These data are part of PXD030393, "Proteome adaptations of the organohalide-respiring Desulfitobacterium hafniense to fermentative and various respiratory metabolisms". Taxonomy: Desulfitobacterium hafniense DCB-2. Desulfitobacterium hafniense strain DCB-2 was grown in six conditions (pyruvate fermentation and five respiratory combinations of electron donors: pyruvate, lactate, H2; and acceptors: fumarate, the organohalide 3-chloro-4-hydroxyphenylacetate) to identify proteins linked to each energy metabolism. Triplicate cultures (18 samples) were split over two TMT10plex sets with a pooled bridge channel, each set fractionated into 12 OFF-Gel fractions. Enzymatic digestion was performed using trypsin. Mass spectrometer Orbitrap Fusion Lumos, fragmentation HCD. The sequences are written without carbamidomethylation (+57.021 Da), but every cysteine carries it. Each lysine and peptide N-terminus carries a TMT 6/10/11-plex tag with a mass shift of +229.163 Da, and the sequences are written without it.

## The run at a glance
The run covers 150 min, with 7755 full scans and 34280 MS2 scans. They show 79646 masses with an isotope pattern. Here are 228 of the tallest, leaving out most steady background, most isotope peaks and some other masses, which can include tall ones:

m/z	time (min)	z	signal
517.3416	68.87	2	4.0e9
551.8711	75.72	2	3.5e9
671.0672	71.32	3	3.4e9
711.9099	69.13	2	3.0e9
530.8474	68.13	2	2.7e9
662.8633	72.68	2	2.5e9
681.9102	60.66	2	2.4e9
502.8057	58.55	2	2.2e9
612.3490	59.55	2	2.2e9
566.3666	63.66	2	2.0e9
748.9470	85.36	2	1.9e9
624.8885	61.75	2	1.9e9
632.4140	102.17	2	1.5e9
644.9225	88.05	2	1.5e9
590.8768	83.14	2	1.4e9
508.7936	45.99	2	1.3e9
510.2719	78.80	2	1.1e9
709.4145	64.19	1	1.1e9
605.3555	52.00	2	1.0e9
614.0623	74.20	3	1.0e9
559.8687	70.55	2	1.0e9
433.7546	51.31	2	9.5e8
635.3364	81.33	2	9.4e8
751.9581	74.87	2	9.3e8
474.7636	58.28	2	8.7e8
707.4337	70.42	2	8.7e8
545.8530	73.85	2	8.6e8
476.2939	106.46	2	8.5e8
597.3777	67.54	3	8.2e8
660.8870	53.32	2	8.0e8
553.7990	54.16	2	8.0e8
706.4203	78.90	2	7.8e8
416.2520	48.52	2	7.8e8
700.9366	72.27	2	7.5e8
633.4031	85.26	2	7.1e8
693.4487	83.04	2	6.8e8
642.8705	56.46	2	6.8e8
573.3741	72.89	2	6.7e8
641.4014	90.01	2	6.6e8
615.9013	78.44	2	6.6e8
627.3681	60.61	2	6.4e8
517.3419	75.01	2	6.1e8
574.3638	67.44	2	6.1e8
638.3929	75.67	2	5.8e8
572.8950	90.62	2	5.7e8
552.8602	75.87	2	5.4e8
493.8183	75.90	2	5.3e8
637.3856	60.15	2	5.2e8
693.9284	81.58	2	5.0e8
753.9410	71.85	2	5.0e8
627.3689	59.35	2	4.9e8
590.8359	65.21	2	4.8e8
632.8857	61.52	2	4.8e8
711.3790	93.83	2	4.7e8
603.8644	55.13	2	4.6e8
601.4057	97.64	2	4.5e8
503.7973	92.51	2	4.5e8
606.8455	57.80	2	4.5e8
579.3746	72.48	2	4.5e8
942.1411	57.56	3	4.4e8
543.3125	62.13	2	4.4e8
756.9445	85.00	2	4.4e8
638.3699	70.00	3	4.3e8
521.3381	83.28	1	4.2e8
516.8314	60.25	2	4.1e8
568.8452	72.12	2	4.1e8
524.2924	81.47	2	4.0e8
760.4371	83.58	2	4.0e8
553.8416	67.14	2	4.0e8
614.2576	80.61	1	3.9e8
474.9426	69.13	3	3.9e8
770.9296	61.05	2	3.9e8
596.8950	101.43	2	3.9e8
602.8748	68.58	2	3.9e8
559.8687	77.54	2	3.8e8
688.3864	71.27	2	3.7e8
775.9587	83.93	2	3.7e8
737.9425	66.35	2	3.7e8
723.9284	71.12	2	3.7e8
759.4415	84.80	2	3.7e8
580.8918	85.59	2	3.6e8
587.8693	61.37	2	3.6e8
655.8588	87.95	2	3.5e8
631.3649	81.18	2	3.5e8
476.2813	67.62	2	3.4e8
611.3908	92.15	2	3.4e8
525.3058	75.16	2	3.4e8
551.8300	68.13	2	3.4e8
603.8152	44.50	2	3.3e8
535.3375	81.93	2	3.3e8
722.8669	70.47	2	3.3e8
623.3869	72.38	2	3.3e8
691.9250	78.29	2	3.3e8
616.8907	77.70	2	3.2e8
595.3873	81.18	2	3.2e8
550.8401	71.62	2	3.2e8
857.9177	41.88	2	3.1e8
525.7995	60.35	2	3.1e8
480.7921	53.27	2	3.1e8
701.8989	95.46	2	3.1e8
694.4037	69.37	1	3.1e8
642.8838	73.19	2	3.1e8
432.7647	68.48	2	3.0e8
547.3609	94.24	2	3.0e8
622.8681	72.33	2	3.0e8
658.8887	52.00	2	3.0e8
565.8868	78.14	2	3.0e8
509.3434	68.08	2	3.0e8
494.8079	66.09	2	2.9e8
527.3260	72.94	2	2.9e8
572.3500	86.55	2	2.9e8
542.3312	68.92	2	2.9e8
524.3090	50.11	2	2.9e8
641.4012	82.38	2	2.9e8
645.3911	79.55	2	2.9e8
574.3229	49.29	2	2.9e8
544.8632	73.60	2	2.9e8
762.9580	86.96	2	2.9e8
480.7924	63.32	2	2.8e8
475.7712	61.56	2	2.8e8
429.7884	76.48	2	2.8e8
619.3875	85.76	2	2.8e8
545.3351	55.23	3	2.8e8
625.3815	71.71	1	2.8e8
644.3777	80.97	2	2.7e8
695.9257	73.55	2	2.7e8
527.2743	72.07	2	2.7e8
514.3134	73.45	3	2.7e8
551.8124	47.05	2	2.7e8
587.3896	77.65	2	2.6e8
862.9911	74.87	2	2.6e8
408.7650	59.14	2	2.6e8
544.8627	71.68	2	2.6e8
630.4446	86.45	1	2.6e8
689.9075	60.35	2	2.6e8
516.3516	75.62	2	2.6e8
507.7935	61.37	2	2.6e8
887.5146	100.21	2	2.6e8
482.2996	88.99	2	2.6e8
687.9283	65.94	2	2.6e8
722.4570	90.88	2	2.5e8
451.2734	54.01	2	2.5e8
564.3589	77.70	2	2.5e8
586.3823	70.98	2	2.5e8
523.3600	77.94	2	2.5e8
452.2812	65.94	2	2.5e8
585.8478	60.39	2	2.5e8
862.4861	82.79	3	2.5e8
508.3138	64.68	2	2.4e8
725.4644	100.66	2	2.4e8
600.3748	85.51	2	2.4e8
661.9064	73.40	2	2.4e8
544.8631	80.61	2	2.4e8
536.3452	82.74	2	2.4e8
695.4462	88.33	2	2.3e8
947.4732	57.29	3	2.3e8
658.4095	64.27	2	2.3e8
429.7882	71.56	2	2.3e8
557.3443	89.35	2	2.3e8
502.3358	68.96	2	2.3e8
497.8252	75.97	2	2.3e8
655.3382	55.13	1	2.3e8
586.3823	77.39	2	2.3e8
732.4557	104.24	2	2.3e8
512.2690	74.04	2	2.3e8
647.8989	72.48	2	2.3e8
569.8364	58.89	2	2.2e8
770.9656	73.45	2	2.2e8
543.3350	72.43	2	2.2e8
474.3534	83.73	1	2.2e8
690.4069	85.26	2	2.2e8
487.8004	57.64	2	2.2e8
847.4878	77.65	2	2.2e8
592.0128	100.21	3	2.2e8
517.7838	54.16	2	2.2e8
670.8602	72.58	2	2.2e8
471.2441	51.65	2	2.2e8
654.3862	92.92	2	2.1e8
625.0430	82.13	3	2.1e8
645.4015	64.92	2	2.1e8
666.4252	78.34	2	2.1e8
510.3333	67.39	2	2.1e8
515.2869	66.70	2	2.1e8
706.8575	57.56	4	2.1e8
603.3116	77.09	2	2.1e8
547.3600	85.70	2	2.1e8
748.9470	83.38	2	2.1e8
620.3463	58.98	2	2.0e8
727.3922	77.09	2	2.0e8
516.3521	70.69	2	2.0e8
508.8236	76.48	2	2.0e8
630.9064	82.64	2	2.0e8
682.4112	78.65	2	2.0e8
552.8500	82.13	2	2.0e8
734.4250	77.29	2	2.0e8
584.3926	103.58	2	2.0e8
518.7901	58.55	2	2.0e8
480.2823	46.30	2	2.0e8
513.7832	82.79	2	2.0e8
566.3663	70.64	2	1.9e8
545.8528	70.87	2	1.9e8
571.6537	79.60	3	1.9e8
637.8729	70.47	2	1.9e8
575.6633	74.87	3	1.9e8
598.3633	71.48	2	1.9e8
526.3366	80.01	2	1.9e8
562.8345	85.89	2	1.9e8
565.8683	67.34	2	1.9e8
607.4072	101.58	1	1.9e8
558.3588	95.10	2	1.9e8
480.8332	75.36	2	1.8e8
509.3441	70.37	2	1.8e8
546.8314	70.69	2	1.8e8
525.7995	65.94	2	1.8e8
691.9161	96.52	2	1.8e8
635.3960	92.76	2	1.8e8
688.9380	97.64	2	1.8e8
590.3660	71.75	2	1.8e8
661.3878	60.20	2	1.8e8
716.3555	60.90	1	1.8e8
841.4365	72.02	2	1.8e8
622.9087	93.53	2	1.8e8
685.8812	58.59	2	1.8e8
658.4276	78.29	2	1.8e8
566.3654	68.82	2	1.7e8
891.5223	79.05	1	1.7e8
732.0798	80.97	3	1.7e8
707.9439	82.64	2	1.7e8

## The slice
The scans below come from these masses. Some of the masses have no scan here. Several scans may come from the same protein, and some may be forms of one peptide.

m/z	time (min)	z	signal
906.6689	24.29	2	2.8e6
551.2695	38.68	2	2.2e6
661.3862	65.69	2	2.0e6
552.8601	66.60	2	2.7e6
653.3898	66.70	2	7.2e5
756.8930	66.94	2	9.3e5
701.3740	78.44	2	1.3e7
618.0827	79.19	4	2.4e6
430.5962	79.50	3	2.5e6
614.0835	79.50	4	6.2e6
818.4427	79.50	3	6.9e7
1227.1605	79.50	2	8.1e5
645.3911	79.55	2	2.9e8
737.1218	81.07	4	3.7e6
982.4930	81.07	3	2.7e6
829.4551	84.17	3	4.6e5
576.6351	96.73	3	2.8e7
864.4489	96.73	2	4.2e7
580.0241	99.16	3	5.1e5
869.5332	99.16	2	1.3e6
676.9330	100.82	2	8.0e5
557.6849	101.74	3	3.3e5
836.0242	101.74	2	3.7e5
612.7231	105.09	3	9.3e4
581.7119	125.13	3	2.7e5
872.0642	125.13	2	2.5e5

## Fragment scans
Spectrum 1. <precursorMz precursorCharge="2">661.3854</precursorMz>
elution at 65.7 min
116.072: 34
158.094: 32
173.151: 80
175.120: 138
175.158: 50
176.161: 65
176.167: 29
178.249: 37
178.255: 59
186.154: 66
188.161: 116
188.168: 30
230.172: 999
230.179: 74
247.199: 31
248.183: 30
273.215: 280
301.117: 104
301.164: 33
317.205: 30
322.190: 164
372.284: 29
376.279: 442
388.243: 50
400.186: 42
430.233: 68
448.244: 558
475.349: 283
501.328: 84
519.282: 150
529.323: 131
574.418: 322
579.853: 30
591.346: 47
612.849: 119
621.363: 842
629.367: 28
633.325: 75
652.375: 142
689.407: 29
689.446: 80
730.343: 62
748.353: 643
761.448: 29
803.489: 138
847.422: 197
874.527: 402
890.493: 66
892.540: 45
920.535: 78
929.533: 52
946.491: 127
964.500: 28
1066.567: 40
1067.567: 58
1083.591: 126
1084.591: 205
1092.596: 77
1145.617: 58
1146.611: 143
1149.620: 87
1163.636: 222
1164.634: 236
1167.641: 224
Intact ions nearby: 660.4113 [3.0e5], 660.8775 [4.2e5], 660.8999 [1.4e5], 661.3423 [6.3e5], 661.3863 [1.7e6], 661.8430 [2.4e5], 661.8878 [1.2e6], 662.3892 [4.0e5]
Matches:
* W(diox)ANDVVK | 90%
Ions assigned: tag ion = 230.17 | b4+ = 748.35 | b1+ = 448.24 | y1+ = 376.28 | y6+ = 874.53 | y3+ = 574.42 | y2+ = 475.35 | b5+ = 847.42 | b2+ = 519.28 | prec-H2O++ = 652.38 | y5+ = 803.49 | b6+ = 946.49 | internal-AND = 301.12 | y4+ = 689.45 | b3+ = 633.33 | b4-H2O+ = 730.34 | internal-ANDV = 400.19

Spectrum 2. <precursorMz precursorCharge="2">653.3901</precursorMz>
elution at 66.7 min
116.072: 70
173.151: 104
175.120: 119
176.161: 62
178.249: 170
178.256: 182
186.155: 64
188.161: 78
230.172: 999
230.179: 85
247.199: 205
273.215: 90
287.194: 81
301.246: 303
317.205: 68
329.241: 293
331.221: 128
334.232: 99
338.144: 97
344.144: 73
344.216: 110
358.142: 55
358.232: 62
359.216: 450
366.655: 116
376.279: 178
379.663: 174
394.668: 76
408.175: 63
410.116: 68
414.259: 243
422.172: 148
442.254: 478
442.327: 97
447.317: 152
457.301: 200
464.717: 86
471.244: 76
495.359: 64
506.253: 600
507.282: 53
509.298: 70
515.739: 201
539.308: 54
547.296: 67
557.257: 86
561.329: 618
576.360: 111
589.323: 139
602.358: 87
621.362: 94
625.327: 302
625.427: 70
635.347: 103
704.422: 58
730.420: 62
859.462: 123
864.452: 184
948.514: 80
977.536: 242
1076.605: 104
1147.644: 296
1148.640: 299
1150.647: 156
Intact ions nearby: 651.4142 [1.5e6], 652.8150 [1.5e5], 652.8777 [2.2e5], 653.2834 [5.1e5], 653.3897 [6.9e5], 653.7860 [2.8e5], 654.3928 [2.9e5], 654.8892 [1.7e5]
Matches:
* VLCQEAK | 99%
Ions assigned: tag ion = 230.17 | a1+ = 301.25 | b1+ = 329.24 | y6+ = 977.54 | y5+ = 864.45 | y1+ = 376.28 | y2+ = 447.32 | b5+ = 859.46 | y3+ = 576.36 | b2+ = 442.33 | b3+ = 602.36 | b4+ = 730.42 | y4+ = 704.42

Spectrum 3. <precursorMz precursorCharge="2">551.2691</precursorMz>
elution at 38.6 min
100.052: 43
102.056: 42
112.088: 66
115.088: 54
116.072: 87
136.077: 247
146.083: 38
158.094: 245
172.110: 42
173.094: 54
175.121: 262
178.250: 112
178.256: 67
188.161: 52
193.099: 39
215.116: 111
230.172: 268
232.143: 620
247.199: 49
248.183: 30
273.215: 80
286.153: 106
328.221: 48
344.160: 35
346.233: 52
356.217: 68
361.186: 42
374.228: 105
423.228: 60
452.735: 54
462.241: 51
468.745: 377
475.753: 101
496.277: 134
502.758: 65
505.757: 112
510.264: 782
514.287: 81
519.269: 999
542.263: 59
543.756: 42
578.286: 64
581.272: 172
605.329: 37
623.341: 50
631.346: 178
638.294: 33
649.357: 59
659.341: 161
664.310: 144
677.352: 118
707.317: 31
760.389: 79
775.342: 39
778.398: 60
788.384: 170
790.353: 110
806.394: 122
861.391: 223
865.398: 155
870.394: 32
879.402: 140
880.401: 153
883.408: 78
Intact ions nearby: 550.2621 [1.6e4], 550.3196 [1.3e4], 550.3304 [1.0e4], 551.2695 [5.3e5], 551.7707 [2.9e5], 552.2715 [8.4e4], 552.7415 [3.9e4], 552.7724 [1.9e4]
Matches:
* QM(diox)GYEGR | 90%
Ions assigned: y2+ = 232.14 | tag ion = 230.17 | y1+ = 175.12 | imm(Y) = 136.08 | y1-NH3+ = 158.09 | y5+ = 581.27 | y2-NH3+ = 215.12 | imm(R-NH3) = 112.09 | b3+ = 578.29 | prec-H2O++ = 542.26 | y3+ = 361.19 | imm(E) = 102.06 | y3-NH3+ = 344.16 | b5+ = 870.39

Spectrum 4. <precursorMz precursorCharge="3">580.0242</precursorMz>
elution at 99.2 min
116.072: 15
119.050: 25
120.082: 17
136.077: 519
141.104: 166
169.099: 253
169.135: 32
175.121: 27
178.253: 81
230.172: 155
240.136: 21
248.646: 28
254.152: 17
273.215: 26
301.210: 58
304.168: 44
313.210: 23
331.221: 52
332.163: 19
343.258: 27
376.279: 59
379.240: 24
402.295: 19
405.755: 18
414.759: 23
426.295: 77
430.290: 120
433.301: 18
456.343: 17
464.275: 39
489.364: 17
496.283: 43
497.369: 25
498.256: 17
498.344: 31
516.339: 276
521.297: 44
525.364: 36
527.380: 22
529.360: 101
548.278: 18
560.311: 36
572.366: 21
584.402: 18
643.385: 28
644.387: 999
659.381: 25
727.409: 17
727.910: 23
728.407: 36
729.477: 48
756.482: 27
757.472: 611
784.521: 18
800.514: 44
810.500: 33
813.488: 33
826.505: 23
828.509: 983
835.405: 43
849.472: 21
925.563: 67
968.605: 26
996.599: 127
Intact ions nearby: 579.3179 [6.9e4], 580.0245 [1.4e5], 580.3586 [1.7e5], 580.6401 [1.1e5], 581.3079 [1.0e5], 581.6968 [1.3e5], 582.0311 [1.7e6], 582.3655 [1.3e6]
Matches:
* ILAGQNVDTVPIIR | 90%
Ions assigned: tag ion = 230.17 | y7+ = 813.49 | y4+ = 498.34 | y1+ = 175.12 | b1+ = 343.26 | b6+ = 826.51 | b3+ = 527.38 | b4+ = 584.40 | b2+ = 456.34

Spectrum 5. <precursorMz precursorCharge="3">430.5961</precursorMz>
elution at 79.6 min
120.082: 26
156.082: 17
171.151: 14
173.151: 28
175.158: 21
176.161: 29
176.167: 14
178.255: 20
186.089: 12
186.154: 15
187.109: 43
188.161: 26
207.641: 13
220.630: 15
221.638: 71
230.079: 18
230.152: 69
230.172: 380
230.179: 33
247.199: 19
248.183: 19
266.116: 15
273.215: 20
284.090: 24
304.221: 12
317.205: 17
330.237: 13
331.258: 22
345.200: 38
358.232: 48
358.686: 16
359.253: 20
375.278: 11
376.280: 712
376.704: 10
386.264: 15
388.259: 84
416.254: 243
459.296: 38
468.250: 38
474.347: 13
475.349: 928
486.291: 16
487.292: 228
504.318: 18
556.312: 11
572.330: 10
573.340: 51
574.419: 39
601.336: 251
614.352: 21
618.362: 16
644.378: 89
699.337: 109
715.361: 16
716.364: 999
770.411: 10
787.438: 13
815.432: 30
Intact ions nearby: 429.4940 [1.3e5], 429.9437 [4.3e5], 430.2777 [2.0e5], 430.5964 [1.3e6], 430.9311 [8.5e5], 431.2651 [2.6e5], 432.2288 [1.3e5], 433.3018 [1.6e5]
Against scan 1, this peptide measures about 31.99 Da lighter. Shared peaks include scan 1's y1+, y2+ and y3+. Moved by the same mass: scan 1's b1+ to 416.25, b2+ to 487.29, b3+ to 601.34, b4+ to 716.36, b5+ to 815.43.
Matches:
* WANDVVK | 99%
Ions assigned: b4+ = 716.36 | y2+ = 475.35 | y1+ = 376.28 | tag ion = 230.17 | b3+ = 601.34 | b1+ = 416.25 | b2+ = 487.29 | b4-NH3+ = 699.34 | a1+ = 388.26 | a3+ = 573.34 | y3+ = 574.42 | a2+ = 459.30 | b5+ = 815.43 | y1-NH3+ = 359.25 | internal-ND = 230.08 | a5+ = 787.44 | internal-AN = 186.09

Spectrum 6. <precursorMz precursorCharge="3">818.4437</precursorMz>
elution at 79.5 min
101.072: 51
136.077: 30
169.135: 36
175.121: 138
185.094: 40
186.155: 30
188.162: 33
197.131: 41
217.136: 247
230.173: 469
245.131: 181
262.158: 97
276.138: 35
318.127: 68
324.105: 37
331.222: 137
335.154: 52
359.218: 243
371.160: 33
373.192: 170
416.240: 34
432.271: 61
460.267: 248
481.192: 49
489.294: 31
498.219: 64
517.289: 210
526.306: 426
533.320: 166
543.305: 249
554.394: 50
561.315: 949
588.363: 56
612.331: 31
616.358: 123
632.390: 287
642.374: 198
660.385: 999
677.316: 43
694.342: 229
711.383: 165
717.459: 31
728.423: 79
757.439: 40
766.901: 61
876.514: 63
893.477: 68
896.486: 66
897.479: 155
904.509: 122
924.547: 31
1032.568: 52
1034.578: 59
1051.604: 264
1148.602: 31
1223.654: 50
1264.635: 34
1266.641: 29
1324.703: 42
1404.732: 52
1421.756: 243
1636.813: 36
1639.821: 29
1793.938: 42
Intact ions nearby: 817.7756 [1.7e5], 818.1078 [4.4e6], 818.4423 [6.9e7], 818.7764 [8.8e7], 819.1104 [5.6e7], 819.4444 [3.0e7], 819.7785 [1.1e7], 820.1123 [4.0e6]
Matches:
* ETTVPFQPTGDKPVYCR | 99%
Ions assigned: b4+ = 660.39 | b3+ = 561.32 | tag ion = 230.17 | y6++ = 526.31 | a4+ = 632.39 | y6+ = 1051.60 | b3-H2O+ = 543.31 | b2+ = 460.27 | internal-PF-CO = 217.14 | b1+ = 359.22 | y10+ = 1421.76 | y5+ = 694.34 | b4-H2O+ = 642.37 | internal-PF = 245.13 | internal-PFQ = 373.19 | a3+ = 533.32 | y10++ = 711.38 | y13++ = 897.48 | y1+ = 175.12 | a1+ = 331.22 | b6+ = 904.51 | internal-PTGDK = 728.42 | y2-NH3+ = 318.13 | y3+ = 498.22 | a6+ = 876.51 | y11-NH3++ = 766.90 | a2+ = 432.27 | y6-NH3+ = 1034.58 | y2+ = 335.15 | y10-NH3+ = 1404.73 | b7+ = 1032.57 | imm(Q) = 101.07 | y8+ = 1223.65 | internal-KPV = 554.39 | y3-NH3+ = 481.19 | y5-NH3+ = 677.32 | y13+ = 1793.94 | y9+ = 1324.70 | internal-VP = 197.13 | b5+ = 757.44 | internal-YC = 324.11 | internal-VP-CO = 169.14 | internal-FQ = 276.14 | internal-PTGD = 371.16 | y8++ = 612.33 | internal-KPVY = 717.46 | imm(Y) = 136.08

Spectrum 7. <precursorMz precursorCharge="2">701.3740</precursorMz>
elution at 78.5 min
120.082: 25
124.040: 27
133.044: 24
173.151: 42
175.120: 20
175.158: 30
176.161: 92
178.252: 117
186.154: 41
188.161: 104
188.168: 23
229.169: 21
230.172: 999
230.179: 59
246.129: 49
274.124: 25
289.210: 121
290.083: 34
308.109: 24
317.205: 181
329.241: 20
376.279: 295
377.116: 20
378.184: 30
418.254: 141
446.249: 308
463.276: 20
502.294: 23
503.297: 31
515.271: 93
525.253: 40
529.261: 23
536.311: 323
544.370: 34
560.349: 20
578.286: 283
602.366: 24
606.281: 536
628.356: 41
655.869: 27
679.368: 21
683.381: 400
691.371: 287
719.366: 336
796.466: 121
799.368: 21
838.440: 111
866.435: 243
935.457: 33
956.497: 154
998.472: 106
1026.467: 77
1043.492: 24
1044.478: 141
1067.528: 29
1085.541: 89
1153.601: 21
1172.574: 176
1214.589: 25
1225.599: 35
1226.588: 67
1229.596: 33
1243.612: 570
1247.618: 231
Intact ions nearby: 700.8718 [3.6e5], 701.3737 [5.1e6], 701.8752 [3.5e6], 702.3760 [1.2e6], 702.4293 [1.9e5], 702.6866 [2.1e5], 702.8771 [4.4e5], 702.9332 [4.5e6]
Matches:
* SECIFCK | 99%
Ions assigned: tag ion = 230.17 | b3+ = 606.28 | y3+ = 683.38 | b4+ = 719.37 | y2+ = 536.31 | b2+ = 446.25 | y1+ = 376.28 | a4+ = 691.37 | a3+ = 578.29 | b5+ = 866.44 | b1+ = 317.21 | y5+ = 956.50 | a2+ = 418.25 | a1+ = 289.21 | y4+ = 796.47 | a5+ = 838.44 | a6+ = 998.47 | y6+ = 1085.54 | b6+ = 1026.47 | internal-CI-CO = 246.13 | internal-EC = 290.08 | y6-H2O+ = 1067.53 | imm(F) = 120.08 | internal-CI = 274.12 | imm(C(cam)) = 133.04 | internal-FC = 308.11

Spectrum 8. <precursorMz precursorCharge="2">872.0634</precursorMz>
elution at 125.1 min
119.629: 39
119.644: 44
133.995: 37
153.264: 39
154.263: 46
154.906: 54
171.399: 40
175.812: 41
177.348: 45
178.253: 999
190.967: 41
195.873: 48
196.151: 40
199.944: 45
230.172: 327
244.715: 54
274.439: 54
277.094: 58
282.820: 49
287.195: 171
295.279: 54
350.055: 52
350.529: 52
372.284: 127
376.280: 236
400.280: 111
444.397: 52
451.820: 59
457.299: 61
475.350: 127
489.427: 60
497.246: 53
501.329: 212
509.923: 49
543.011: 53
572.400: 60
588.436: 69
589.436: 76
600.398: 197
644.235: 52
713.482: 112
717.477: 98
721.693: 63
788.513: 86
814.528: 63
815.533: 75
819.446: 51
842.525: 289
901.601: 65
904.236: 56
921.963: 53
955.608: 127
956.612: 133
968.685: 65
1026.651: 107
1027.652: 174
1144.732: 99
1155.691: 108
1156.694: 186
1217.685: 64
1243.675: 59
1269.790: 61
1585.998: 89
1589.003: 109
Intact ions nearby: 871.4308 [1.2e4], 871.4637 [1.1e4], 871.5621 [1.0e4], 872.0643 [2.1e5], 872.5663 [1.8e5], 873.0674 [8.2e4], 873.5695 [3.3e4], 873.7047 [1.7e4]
Matches:
* GLTVLELAELVK | 99%
Ions assigned: tag ion = 230.17 | b6+ = 842.53 | y1+ = 376.28 | b3+ = 501.33 | b4+ = 600.40 | b1+ = 287.20 | b7+ 13C = 956.61 | y2+ = 475.35 | b7+ = 955.61 | a2+ = 372.28 | b5+ = 713.48 | b2+ = 400.28 | b9+ = 1155.69 | b8+ = 1026.65 | y4+ = 717.48 | y5+ = 788.51 | y3+ = 588.44 | y6+ = 901.60 | a6+ = 814.53 | a4+ = 572.40

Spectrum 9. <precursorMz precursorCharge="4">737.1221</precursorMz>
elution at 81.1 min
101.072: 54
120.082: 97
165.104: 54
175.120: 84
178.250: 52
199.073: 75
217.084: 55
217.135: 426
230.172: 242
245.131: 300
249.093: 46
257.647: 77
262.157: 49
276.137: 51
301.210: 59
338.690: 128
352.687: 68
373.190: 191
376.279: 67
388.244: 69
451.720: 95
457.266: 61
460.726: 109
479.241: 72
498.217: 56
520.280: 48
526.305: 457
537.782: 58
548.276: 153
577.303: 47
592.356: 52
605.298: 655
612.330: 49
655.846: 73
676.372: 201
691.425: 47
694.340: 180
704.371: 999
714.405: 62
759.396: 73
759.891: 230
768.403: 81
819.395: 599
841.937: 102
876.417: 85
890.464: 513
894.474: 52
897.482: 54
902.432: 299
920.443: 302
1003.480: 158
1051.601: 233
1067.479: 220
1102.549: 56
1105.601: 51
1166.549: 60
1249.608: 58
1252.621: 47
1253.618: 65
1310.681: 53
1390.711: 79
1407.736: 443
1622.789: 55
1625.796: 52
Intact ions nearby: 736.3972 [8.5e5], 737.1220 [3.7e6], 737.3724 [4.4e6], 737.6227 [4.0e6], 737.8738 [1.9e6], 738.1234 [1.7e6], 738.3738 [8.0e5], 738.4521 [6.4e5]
Matches:
* ASCGVDTM(ox)VPFQPSGDKPVYCR | 99%
Ions assigned: b5+ = 704.37 | b4+ = 605.30 | b6+ = 819.40 | y13++ = 890.46 | y6++ = 526.31 | y10+ = 1407.74 | internal-PF-CO = 217.14 | b7+ = 920.44 | internal-PF = 245.13 | b7-H2O+ = 902.43 | tag ion = 230.17 | y6+ = 1051.60 | y11-NH3++ = 759.89 | b8+ = 1067.48 | a5+ = 676.37 | internal-PFQ = 373.19 | y5+ = 694.34 | b8-CH4SO+ = 1003.48 | b3+ = 548.28 | y12++ = 841.94 | imm(F) = 120.08 | y1+ = 175.12 | y11++ = 768.40 | y10-NH3+ = 1390.71 | internal-DT-H2O = 199.07 | y9++ = 655.85 | y11-H2O++ = 759.40 | b2+ = 388.24 | internal-PSGDK = 714.41 | b9+ = 1166.55 | b1+ = 301.21 | b9-CH4SO+ = 1102.55 | y3+ = 498.22 | internal-DT = 217.08 | imm(Q) = 101.07 | y9+ = 1310.68 | internal-FQ = 276.14 | y8++ = 612.33 | a3+ = 520.28 | a4+ = 577.30 | internal-TM(ox) = 249.09

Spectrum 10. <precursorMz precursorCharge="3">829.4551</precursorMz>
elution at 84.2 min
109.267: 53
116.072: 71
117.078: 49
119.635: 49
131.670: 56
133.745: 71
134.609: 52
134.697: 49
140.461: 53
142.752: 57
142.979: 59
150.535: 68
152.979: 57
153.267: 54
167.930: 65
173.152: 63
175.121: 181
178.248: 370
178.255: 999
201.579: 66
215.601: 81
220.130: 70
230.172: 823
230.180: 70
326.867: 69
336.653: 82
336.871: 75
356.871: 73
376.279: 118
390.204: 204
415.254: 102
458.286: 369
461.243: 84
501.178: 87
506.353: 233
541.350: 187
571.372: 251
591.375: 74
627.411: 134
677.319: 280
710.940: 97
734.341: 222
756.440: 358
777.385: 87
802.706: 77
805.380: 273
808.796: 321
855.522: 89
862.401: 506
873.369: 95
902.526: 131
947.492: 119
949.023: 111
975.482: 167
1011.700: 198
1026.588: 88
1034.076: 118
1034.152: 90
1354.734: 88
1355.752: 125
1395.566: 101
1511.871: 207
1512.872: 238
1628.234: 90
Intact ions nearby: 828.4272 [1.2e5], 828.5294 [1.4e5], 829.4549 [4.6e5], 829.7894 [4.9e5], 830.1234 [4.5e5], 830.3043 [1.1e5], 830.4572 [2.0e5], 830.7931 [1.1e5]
Matches:
* CATDGAGIPGACDIKPIGVR | 99%
Ions assigned: tag ion = 230.17 | b7+ = 862.40 | y12++ = 756.44 | b4+ = 677.32 | b6+ = 805.38 | y12+ 13C = 1512.87 | y7++ = 506.35 | b5+ = 734.34 | y12+ = 1511.87 | b1+ = 390.20 | y7+ = 1011.70 | y5+ = 541.35 | y1+ = 175.12 | b8+ = 975.48 | a8+ = 947.49 | a6+ = 777.39 | internal-PGACD = 501.18 | b2+ = 461.24

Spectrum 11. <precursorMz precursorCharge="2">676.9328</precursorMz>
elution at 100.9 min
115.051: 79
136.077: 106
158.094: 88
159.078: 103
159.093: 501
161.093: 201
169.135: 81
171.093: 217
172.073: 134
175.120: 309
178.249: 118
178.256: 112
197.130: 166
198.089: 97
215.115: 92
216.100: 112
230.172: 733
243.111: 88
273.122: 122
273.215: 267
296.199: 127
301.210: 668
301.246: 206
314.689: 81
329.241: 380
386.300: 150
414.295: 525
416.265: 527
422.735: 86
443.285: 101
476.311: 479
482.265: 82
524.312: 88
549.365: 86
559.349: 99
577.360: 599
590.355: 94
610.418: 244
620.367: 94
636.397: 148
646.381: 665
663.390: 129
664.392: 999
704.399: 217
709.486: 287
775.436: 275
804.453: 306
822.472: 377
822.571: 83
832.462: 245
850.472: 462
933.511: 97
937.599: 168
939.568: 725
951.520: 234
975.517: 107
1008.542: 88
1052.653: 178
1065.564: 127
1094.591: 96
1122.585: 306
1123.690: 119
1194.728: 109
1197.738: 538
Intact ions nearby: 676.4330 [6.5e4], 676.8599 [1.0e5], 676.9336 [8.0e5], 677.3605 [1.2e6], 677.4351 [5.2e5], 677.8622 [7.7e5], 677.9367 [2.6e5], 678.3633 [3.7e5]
Matches:
* ALPVVIDQLR | 99%
Ions assigned: tag ion = 230.17 | y8+ = 939.57 | b1+ = 301.21 | y3+ = 416.27 | b2+ = 414.30 | y1+ = 175.12 | b5+ = 709.49 | a1+ = 273.22 | b4+ = 610.42 | y9+ = 1052.65 | b7+ = 937.60 | a2+ = 386.30 | internal-PVV = 296.20 | y1-NH3+ = 158.09 | internal-PVVID = 524.31 | b6+ = 822.57

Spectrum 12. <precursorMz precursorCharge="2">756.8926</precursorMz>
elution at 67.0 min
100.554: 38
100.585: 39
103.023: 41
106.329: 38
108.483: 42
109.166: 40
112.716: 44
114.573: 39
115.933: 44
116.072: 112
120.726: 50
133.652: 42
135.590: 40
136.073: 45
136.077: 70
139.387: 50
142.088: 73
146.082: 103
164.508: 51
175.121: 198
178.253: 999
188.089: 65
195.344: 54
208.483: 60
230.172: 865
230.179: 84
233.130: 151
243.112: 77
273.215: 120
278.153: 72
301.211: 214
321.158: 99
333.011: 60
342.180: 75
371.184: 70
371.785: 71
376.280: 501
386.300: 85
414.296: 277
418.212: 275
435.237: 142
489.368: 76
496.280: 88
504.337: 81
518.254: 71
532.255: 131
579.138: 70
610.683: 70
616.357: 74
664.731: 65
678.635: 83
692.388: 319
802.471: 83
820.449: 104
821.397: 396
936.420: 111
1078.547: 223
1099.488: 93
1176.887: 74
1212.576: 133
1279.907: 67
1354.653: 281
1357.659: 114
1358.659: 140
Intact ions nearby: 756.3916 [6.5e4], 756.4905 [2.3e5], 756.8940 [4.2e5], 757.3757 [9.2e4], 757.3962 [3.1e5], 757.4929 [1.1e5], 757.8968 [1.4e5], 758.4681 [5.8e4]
Matches:
* ALYDQSGNPYR | 99%
Ions assigned: tag ion = 230.17 | y7+ = 821.40 | b4+ = 692.39 | b2+ = 414.30 | y3-NH3+ = 418.21 | b8+ = 1078.55 | b1+ = 301.21 | y1+ = 175.12 | y3+ = 435.24 | y10+ = 1212.58 | y4-NH3+ = 532.26 | a1+ = 273.22 | y8+ = 936.42 | b5+ = 820.45 | y2-NH3+ = 321.16 | y9+ = 1099.49 | a2+ = 386.30 | imm(Y) = 136.08

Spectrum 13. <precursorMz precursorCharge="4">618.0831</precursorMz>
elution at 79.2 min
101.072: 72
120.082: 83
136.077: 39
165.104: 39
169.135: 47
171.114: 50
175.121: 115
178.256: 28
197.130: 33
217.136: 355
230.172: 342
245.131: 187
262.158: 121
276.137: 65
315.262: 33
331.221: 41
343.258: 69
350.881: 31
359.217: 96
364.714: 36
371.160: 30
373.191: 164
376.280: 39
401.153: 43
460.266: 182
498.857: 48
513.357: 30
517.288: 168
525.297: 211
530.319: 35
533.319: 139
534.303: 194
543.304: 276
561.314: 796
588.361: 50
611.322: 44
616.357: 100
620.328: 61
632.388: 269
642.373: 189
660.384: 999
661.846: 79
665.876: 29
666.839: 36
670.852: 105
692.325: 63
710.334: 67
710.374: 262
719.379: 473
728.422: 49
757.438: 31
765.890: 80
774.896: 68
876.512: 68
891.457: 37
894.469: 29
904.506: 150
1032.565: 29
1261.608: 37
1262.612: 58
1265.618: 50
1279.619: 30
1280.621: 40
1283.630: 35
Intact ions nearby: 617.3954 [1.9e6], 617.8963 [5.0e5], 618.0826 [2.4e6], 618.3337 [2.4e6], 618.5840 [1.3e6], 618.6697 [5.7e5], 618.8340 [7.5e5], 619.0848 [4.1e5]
Against scan 6, the neutral mass is about 15.99 Da heavier. The peaks in common include that scan's b1+, b2+, b3+, b4+, b5+, b6+, b7+ and y1+. Moved by the same mass, divided by the ion's charge: that scan's y5+ to 710.33, y6++ to 534.30, y8++ to 620.33, y10++ to 719.38.
Matches:
* ETTVPFQPTGDKP(ox)VYCR | 70%
Ions assigned: b4+ = 660.38 | b3+ = 561.31 | y10++ = 719.38 | internal-PF-CO = 217.14 | tag ion = 230.17 | b3-H2O+ = 543.30 | a4+ = 632.39 | y10-H2O++ = 710.37 | y6++ = 534.30 | b4-H2O+ = 642.37 | internal-PF = 245.13 | b2+ = 460.27 | internal-PFQ = 373.19 | b6+ = 904.51 | a3+ = 533.32 | y1+ = 175.12 | y9++ = 670.85 | b1+ = 359.22 | imm(F) = 120.08 | y9-H2O++ = 661.85 | imm(Q) = 101.07 | a6+ = 876.51 | y11-NH3++ = 774.90 | y5+ = 710.33 | internal-FQ = 276.14 | y8++ = 620.33 | internal-PTGDK = 728.42 | internal-VP-CO = 169.14 | y8-H2O++ = 611.32 | a1+ = 331.22 | imm(Y) = 136.08 | internal-GDK = 530.32 | internal-VP = 197.13 | b5+ = 757.44 | internal-PTGD = 371.16 | b7+ = 1032.57

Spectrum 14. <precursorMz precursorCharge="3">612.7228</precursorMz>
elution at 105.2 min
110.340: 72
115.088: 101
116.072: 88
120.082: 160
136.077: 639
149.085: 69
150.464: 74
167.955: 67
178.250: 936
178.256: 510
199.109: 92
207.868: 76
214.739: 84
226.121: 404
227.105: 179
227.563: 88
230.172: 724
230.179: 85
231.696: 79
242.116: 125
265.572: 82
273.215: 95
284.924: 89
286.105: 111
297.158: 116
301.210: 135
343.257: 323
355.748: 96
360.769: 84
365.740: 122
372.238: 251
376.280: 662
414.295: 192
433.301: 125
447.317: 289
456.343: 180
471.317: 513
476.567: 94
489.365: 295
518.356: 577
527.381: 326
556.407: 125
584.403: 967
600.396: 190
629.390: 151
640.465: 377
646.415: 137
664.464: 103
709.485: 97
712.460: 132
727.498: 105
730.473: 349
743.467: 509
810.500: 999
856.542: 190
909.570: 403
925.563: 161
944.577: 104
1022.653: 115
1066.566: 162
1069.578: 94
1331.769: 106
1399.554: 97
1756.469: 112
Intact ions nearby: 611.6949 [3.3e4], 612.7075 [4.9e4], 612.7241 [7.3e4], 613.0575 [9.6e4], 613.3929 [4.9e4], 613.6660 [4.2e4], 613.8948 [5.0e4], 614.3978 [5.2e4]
Matches:
* ALGLPEVLAPQAAK | 99%
Ions assigned: b6+ = 810.50 | b4+ = 584.40 | tag ion = 230.17 | y1+ = 376.28 | y3+ = 518.36 | b3+ = 471.32 | y5+ = 743.47 | b7+ = 909.57 | y2+ = 447.32 | y5++ = 372.24 | b2+ = 414.30 | y4-NH3+ = 629.39 | y4+ = 646.42 | b1+ = 301.21 | a4+ = 556.41 | internal-APQ = 297.16 | b8+ = 1022.65 | a1+ = 273.22

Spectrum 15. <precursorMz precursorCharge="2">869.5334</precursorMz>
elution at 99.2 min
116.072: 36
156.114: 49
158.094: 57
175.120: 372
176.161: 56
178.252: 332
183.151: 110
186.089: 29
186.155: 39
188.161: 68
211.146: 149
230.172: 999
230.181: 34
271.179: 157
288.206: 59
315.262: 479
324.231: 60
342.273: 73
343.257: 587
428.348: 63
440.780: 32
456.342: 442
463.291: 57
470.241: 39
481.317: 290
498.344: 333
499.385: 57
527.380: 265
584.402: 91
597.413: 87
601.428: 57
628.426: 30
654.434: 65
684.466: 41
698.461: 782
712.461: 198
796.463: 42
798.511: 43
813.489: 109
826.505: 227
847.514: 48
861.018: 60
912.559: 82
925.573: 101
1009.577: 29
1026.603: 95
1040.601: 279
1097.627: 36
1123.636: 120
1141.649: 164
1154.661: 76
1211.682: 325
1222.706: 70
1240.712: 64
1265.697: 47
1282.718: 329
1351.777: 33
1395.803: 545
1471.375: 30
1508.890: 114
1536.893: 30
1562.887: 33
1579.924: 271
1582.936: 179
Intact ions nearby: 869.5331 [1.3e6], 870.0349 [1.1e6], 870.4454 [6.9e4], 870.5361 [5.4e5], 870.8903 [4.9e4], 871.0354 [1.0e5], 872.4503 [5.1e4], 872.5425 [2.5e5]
Same neutral mass as scan 4, at another charge and at about the same time. Shared peaks include that scan's b1+, b2+, b3+, b4+, b6+, y1+, y4+ and y7+.
Matches:
* ILAGQNVDTVPIIR | 99%
Ions assigned: tag ion = 230.17 | y6+ = 698.46 | b1+ = 343.26 | y13+ = 1395.80 | a1+ = 315.26 | b2+ = 456.34 | y1+ = 175.12 | y4+ = 498.34 | y12+ = 1282.72 | y11+ = 1211.68 | y4-NH3+ = 481.32 | b8+ = 1040.60 | b3+ = 527.38 | b6+ = 826.51 | b5+ = 712.46 | b9+ = 1141.65 | y2-NH3+ = 271.18 | internal-PI = 211.15 | b9-H2O+ = 1123.64 | internal-PI-CO = 183.15 | y7+ = 813.49 | b7+ = 925.57 | y9+ = 1026.60 | b4+ = 584.40 | y5+ = 597.41 | y8+ = 912.56 | y10+ = 1154.66 | b10-H2O+ = 1222.71 | b10+ = 1240.71 | a2+ = 428.35 | internal-PII = 324.23 | prec-NH3++ = 861.02 | y2+ = 288.21 | a3+ = 499.39 | y1-NH3+ = 158.09 | y12-NH3+ = 1265.70 | a6+ = 798.51 | y7-NH3+ = 796.46 | a5+ = 684.47 | y9-NH3+ = 1009.58 | internal-GQ = 186.09

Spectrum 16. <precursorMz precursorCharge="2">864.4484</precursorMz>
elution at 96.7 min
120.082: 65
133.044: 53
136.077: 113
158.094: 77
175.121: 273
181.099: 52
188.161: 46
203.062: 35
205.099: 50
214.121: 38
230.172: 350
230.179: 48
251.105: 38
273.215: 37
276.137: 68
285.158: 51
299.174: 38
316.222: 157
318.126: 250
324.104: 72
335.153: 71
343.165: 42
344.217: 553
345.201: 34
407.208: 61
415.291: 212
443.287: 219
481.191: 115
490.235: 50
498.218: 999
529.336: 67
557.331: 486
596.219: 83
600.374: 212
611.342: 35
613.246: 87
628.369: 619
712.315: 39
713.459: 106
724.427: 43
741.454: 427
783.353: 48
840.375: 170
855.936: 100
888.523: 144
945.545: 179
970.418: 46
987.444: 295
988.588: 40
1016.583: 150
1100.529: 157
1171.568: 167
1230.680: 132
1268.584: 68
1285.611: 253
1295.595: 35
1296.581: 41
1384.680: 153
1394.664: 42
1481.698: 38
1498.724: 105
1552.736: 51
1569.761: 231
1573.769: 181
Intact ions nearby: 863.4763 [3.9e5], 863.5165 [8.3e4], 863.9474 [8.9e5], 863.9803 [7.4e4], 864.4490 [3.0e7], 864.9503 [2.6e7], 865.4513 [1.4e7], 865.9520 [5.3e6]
Matches:
* NVNAIFGAVDYCR | 99%
Ions assigned: y3+ = 498.22 | b4+ = 628.37 | b1+ = 344.22 | b3+ = 557.33 | b5+ = 741.45 | tag ion = 230.17 | y8+ = 987.44 | y1+ = 175.12 | y11+ = 1285.61 | y2-NH3+ = 318.13 | b2+ = 443.29 | a2+ = 415.29 | a4+ = 600.37 | b7+ = 945.55 | y7+ = 840.38 | y10+ = 1171.57 | y9+ = 1100.53 | a1+ = 316.22 | y12+ = 1384.68 | b8+ = 1016.58 | b6+ = 888.52 | b10+ = 1230.68 | y3-NH3+ = 481.19 | imm(Y) = 136.08 | a5+ = 713.46 | prec-NH3++ = 855.94 | y4+ = 613.25 | y4-NH3+ = 596.22 | y1-NH3+ = 158.09 | internal-YC = 324.10 | y2+ = 335.15 | internal-FGA = 276.14 | y11-NH3+ = 1268.58 | a3+ = 529.34 | imm(F) = 120.08 | imm(C(cam)) = 133.04 | internal-VNA = 285.16 | internal-FG = 205.10 | y6+ = 783.35 | y8-NH3+ = 970.42 | b5-NH3+ = 724.43 | internal-GAVD = 343.17 | a8+ = 988.59 | y5+ = 712.32 | internal-NAI = 299.17 | internal-VN = 214.12 | b4-NH3+ = 611.34

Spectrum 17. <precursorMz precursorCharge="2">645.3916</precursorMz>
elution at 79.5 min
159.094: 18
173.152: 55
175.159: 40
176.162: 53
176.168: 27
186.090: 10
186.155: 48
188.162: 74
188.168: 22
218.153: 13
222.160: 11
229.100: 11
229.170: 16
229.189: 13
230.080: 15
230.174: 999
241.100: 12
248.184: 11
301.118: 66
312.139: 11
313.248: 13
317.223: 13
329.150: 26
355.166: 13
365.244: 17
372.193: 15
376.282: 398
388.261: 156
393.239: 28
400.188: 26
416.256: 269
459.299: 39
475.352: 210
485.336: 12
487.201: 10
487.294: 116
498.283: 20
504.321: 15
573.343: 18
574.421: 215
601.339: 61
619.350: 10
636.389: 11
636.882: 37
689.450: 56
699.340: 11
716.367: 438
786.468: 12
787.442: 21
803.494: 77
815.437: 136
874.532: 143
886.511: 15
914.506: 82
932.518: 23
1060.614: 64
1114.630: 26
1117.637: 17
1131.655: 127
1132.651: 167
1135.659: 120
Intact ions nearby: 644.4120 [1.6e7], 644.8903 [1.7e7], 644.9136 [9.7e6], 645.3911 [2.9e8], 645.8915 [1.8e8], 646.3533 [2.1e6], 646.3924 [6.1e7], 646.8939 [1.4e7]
The same neutral mass as scan 5, at another charge and at about the same time. The peaks in common include that scan's b1+, b2+, b3+, b4+, b5+, y1+, y2+ and y3+.
Matches:
* WANDVVK | 99%
Ions assigned: tag ion = 230.17 | b4+ = 716.37 | y1+ = 376.28 | b1+ = 416.26 | y3+ = 574.42 | y2+ = 475.35 | a1+ = 388.26 | y6+ = 874.53 | b5+ = 815.44 | b2+ = 487.29 | b6+ = 914.51 | y5+ = 803.49 | internal-AND = 301.12 | b3+ = 601.34 | y4+ = 689.45 | a2+ = 459.30 | prec-NH3++ = 636.88 | internal-NDV = 329.15 | internal-ANDV = 400.19 | a5+ = 787.44 | a3+ = 573.34 | imm(W) = 159.09 | a6+ = 886.51 | internal-ND = 230.08 | y5-NH3+ = 786.47 | b4-NH3+ = 699.34 | prec-H2O++ = 636.39 | internal-AN = 186.09

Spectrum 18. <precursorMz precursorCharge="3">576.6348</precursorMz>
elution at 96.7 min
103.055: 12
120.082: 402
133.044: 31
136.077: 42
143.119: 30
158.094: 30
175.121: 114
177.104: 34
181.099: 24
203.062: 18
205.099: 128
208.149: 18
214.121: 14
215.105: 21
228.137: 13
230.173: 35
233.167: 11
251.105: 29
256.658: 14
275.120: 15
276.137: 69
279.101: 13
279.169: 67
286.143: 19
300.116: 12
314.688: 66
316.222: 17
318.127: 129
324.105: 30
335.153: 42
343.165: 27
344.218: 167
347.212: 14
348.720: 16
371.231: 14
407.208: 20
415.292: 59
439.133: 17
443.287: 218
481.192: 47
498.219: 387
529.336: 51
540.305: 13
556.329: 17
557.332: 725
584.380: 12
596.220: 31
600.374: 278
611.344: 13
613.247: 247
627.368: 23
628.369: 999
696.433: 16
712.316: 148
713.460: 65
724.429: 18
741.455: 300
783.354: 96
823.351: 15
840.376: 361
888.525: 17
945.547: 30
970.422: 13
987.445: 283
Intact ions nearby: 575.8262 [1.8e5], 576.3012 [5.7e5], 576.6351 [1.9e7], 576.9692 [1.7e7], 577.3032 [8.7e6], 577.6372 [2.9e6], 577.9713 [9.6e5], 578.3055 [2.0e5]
The same neutral mass as scan 16, in a different charge state and at about the same time. Shared peaks include that scan's y1+, y2+, y3+, y4+, y5+, y6+, y7+ and y8+.
Matches:
* NVNAIFGAVDYCR | 99%
Ions assigned: b4+ = 628.37 | b3+ = 557.33 | imm(F) = 120.08 | y3+ = 498.22 | y7+ = 840.38 | b5+ = 741.46 | y8+ = 987.45 | a4+ = 600.37 | y4+ = 613.25 | b2+ = 443.29 | b1+ = 344.22 | y5+ = 712.32 | y2-NH3+ = 318.13 | internal-FG = 205.10 | y1+ = 175.12 | y6+ = 783.35 | internal-FGA = 276.14 | a5+ = 713.46 | a2+ = 415.29 | a3+ = 529.34 | y3-NH3+ = 481.19 | imm(Y) = 136.08 | y2+ = 335.15 | tag ion = 230.17 | internal-FG-CO = 177.10 | imm(C(cam)) = 133.04 | y4-NH3+ = 596.22 | y1-NH3+ = 158.09 | b7+ = 945.55 | internal-YC = 324.11 | internal-DY-CO = 251.11 | internal-GAVD = 343.17 | internal-VD = 215.11 | internal-AVD = 286.14 | b5-NH3+ = 724.43 | b6+ = 888.53 | internal-DYC = 439.13 | a1+ = 316.22 | y7-NH3+ = 823.35 | internal-VN = 214.12 | b4-NH3+ = 611.34 | y8-NH3+ = 970.42 | internal-GAV = 228.14 | b3-NH3+ = 540.31 | internal-DY = 279.10

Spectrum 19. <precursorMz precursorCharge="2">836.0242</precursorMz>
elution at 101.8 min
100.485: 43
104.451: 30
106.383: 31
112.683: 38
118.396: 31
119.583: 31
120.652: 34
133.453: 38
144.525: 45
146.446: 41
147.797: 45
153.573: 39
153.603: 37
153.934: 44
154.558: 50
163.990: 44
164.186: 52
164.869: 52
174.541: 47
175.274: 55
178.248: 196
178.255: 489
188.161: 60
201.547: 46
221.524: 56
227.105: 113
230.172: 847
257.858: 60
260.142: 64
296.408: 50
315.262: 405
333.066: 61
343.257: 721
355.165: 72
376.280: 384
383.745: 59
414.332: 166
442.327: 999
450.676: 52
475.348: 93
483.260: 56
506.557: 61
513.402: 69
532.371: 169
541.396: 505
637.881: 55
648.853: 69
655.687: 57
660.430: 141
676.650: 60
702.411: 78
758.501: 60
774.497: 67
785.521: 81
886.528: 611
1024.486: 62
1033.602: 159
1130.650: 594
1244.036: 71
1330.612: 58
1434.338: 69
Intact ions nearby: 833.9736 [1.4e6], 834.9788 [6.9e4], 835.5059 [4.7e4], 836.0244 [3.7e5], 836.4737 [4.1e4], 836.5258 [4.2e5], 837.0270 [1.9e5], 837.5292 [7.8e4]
Matches:
* IVVPFPEQGVK | 99%
Ions assigned: b2+ = 442.33 | tag ion = 230.17 | b1+ = 343.26 | y6+ = 886.53 | y8+ = 1130.65 | b3+ = 541.40 | a1+ = 315.26 | y1+ = 376.28 | y3+ = 532.37 | a2+ = 414.33 | y7+ = 1033.60 | y4+ = 660.43 | internal-PE = 227.11 | y2+ = 475.35 | b5+ = 785.52 | internal-PEQ = 355.17 | a3+ = 513.40

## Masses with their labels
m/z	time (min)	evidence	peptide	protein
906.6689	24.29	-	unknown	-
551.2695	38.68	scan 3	QM(diox)GYEGR	Citryl-CoA lyase (B8G048)
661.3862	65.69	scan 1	W(diox)ANDVVK	Citryl-CoA lyase (B8G048)
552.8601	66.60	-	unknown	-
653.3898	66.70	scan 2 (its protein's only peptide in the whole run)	VLCQEAK	GCN5-related N-acetyltransferase (B8FZY4) (rests on one peptide)
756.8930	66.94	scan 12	ALYDQSGNPYR	Diguanylate cyclase/phosphodiesterase with PAS/PAC sensor(S) (B8FTB0)
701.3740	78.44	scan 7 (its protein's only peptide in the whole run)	SECIFCK	Histidine triad (HIT) protein (B8FUM8) (rests on one peptide)
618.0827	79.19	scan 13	ETTVPFQPTGDKP(ox)VYCR (uncertain)	a variant or close relative of Uncharacterized protein (B8G0T0), if the peptide is right
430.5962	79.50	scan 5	WANDVVK	Citryl-CoA lyase (B8G048)
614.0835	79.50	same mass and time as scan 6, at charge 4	ETTVPFQPTGDKPVYCR	a variant or close relative of Uncharacterized protein (B8G0T0)
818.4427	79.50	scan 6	ETTVPFQPTGDKPVYCR	a variant or close relative of Uncharacterized protein (B8G0T0)
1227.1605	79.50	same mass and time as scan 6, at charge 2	ETTVPFQPTGDKPVYCR	a variant or close relative of Uncharacterized protein (B8G0T0)
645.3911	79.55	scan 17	WANDVVK	Citryl-CoA lyase (B8G048)
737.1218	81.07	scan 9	ASCGVDTM(ox)VPFQPSGDKPVYCR	Uncharacterized protein (B8G0T0)
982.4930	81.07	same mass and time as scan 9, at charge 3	ASCGVDTM(ox)VPFQPSGDKPVYCR	Uncharacterized protein (B8G0T0)
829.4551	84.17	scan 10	CATDGAGIPGACDIKPIGVR	Hydrogenase (NiFe) small subunit HydA (B8FWF7)
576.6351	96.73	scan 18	NVNAIFGAVDYCR	Citryl-CoA lyase (B8G048)
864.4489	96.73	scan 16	NVNAIFGAVDYCR	Citryl-CoA lyase (B8G048)
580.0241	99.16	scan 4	ILAGQNVDTVPIIR	Diguanylate cyclase/phosphodiesterase with PAS/PAC sensor(S) (B8FTB0)
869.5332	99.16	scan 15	ILAGQNVDTVPIIR	Diguanylate cyclase/phosphodiesterase with PAS/PAC sensor(S) (B8FTB0)
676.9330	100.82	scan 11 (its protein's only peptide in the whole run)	ALPVVIDQLR	Polysaccharide deacetylase (B8FYW2) (rests on one peptide)
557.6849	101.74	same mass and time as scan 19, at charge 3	IVVPFPEQGVK	ABC transporter related (B8G1N9)
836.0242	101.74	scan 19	IVVPFPEQGVK	ABC transporter related (B8G1N9)
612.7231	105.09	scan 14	ALGLPEVLAPQAAK	Hydrogenase (NiFe) small subunit HydA (B8FWF7)
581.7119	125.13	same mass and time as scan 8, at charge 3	GLTVLELAELVK	rplL
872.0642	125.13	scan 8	GLTVLELAELVK	rplL

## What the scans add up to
- Scans 1, 3, 5, 16, 17 and 18: 3 peptides of Citryl-CoA lyase (Dhaf_3086, B8G048). These scans cover residues 147-159, 213-219 and 243-249 of its 295 residues.
- Scans 4, 12 and 15: 2 peptides of Diguanylate cyclase/phosphodiesterase with PAS/PAC sensor(S) (Dhaf_2313, B8FTB0). These scans cover residues 300-313 and 523-533 of its 981 residues.
- Scans 6 and 9: 2 peptides of Uncharacterized protein (Dhaf_0281, B8G0T0) or of its close relatives. Scan 13 may belong here too.
- Scans 10 and 14: 2 peptides of Hydrogenase (NiFe) small subunit HydA (Dhaf_2743, B8FWF7). These scans cover residues 27-40 and 155-174 of its 362 residues.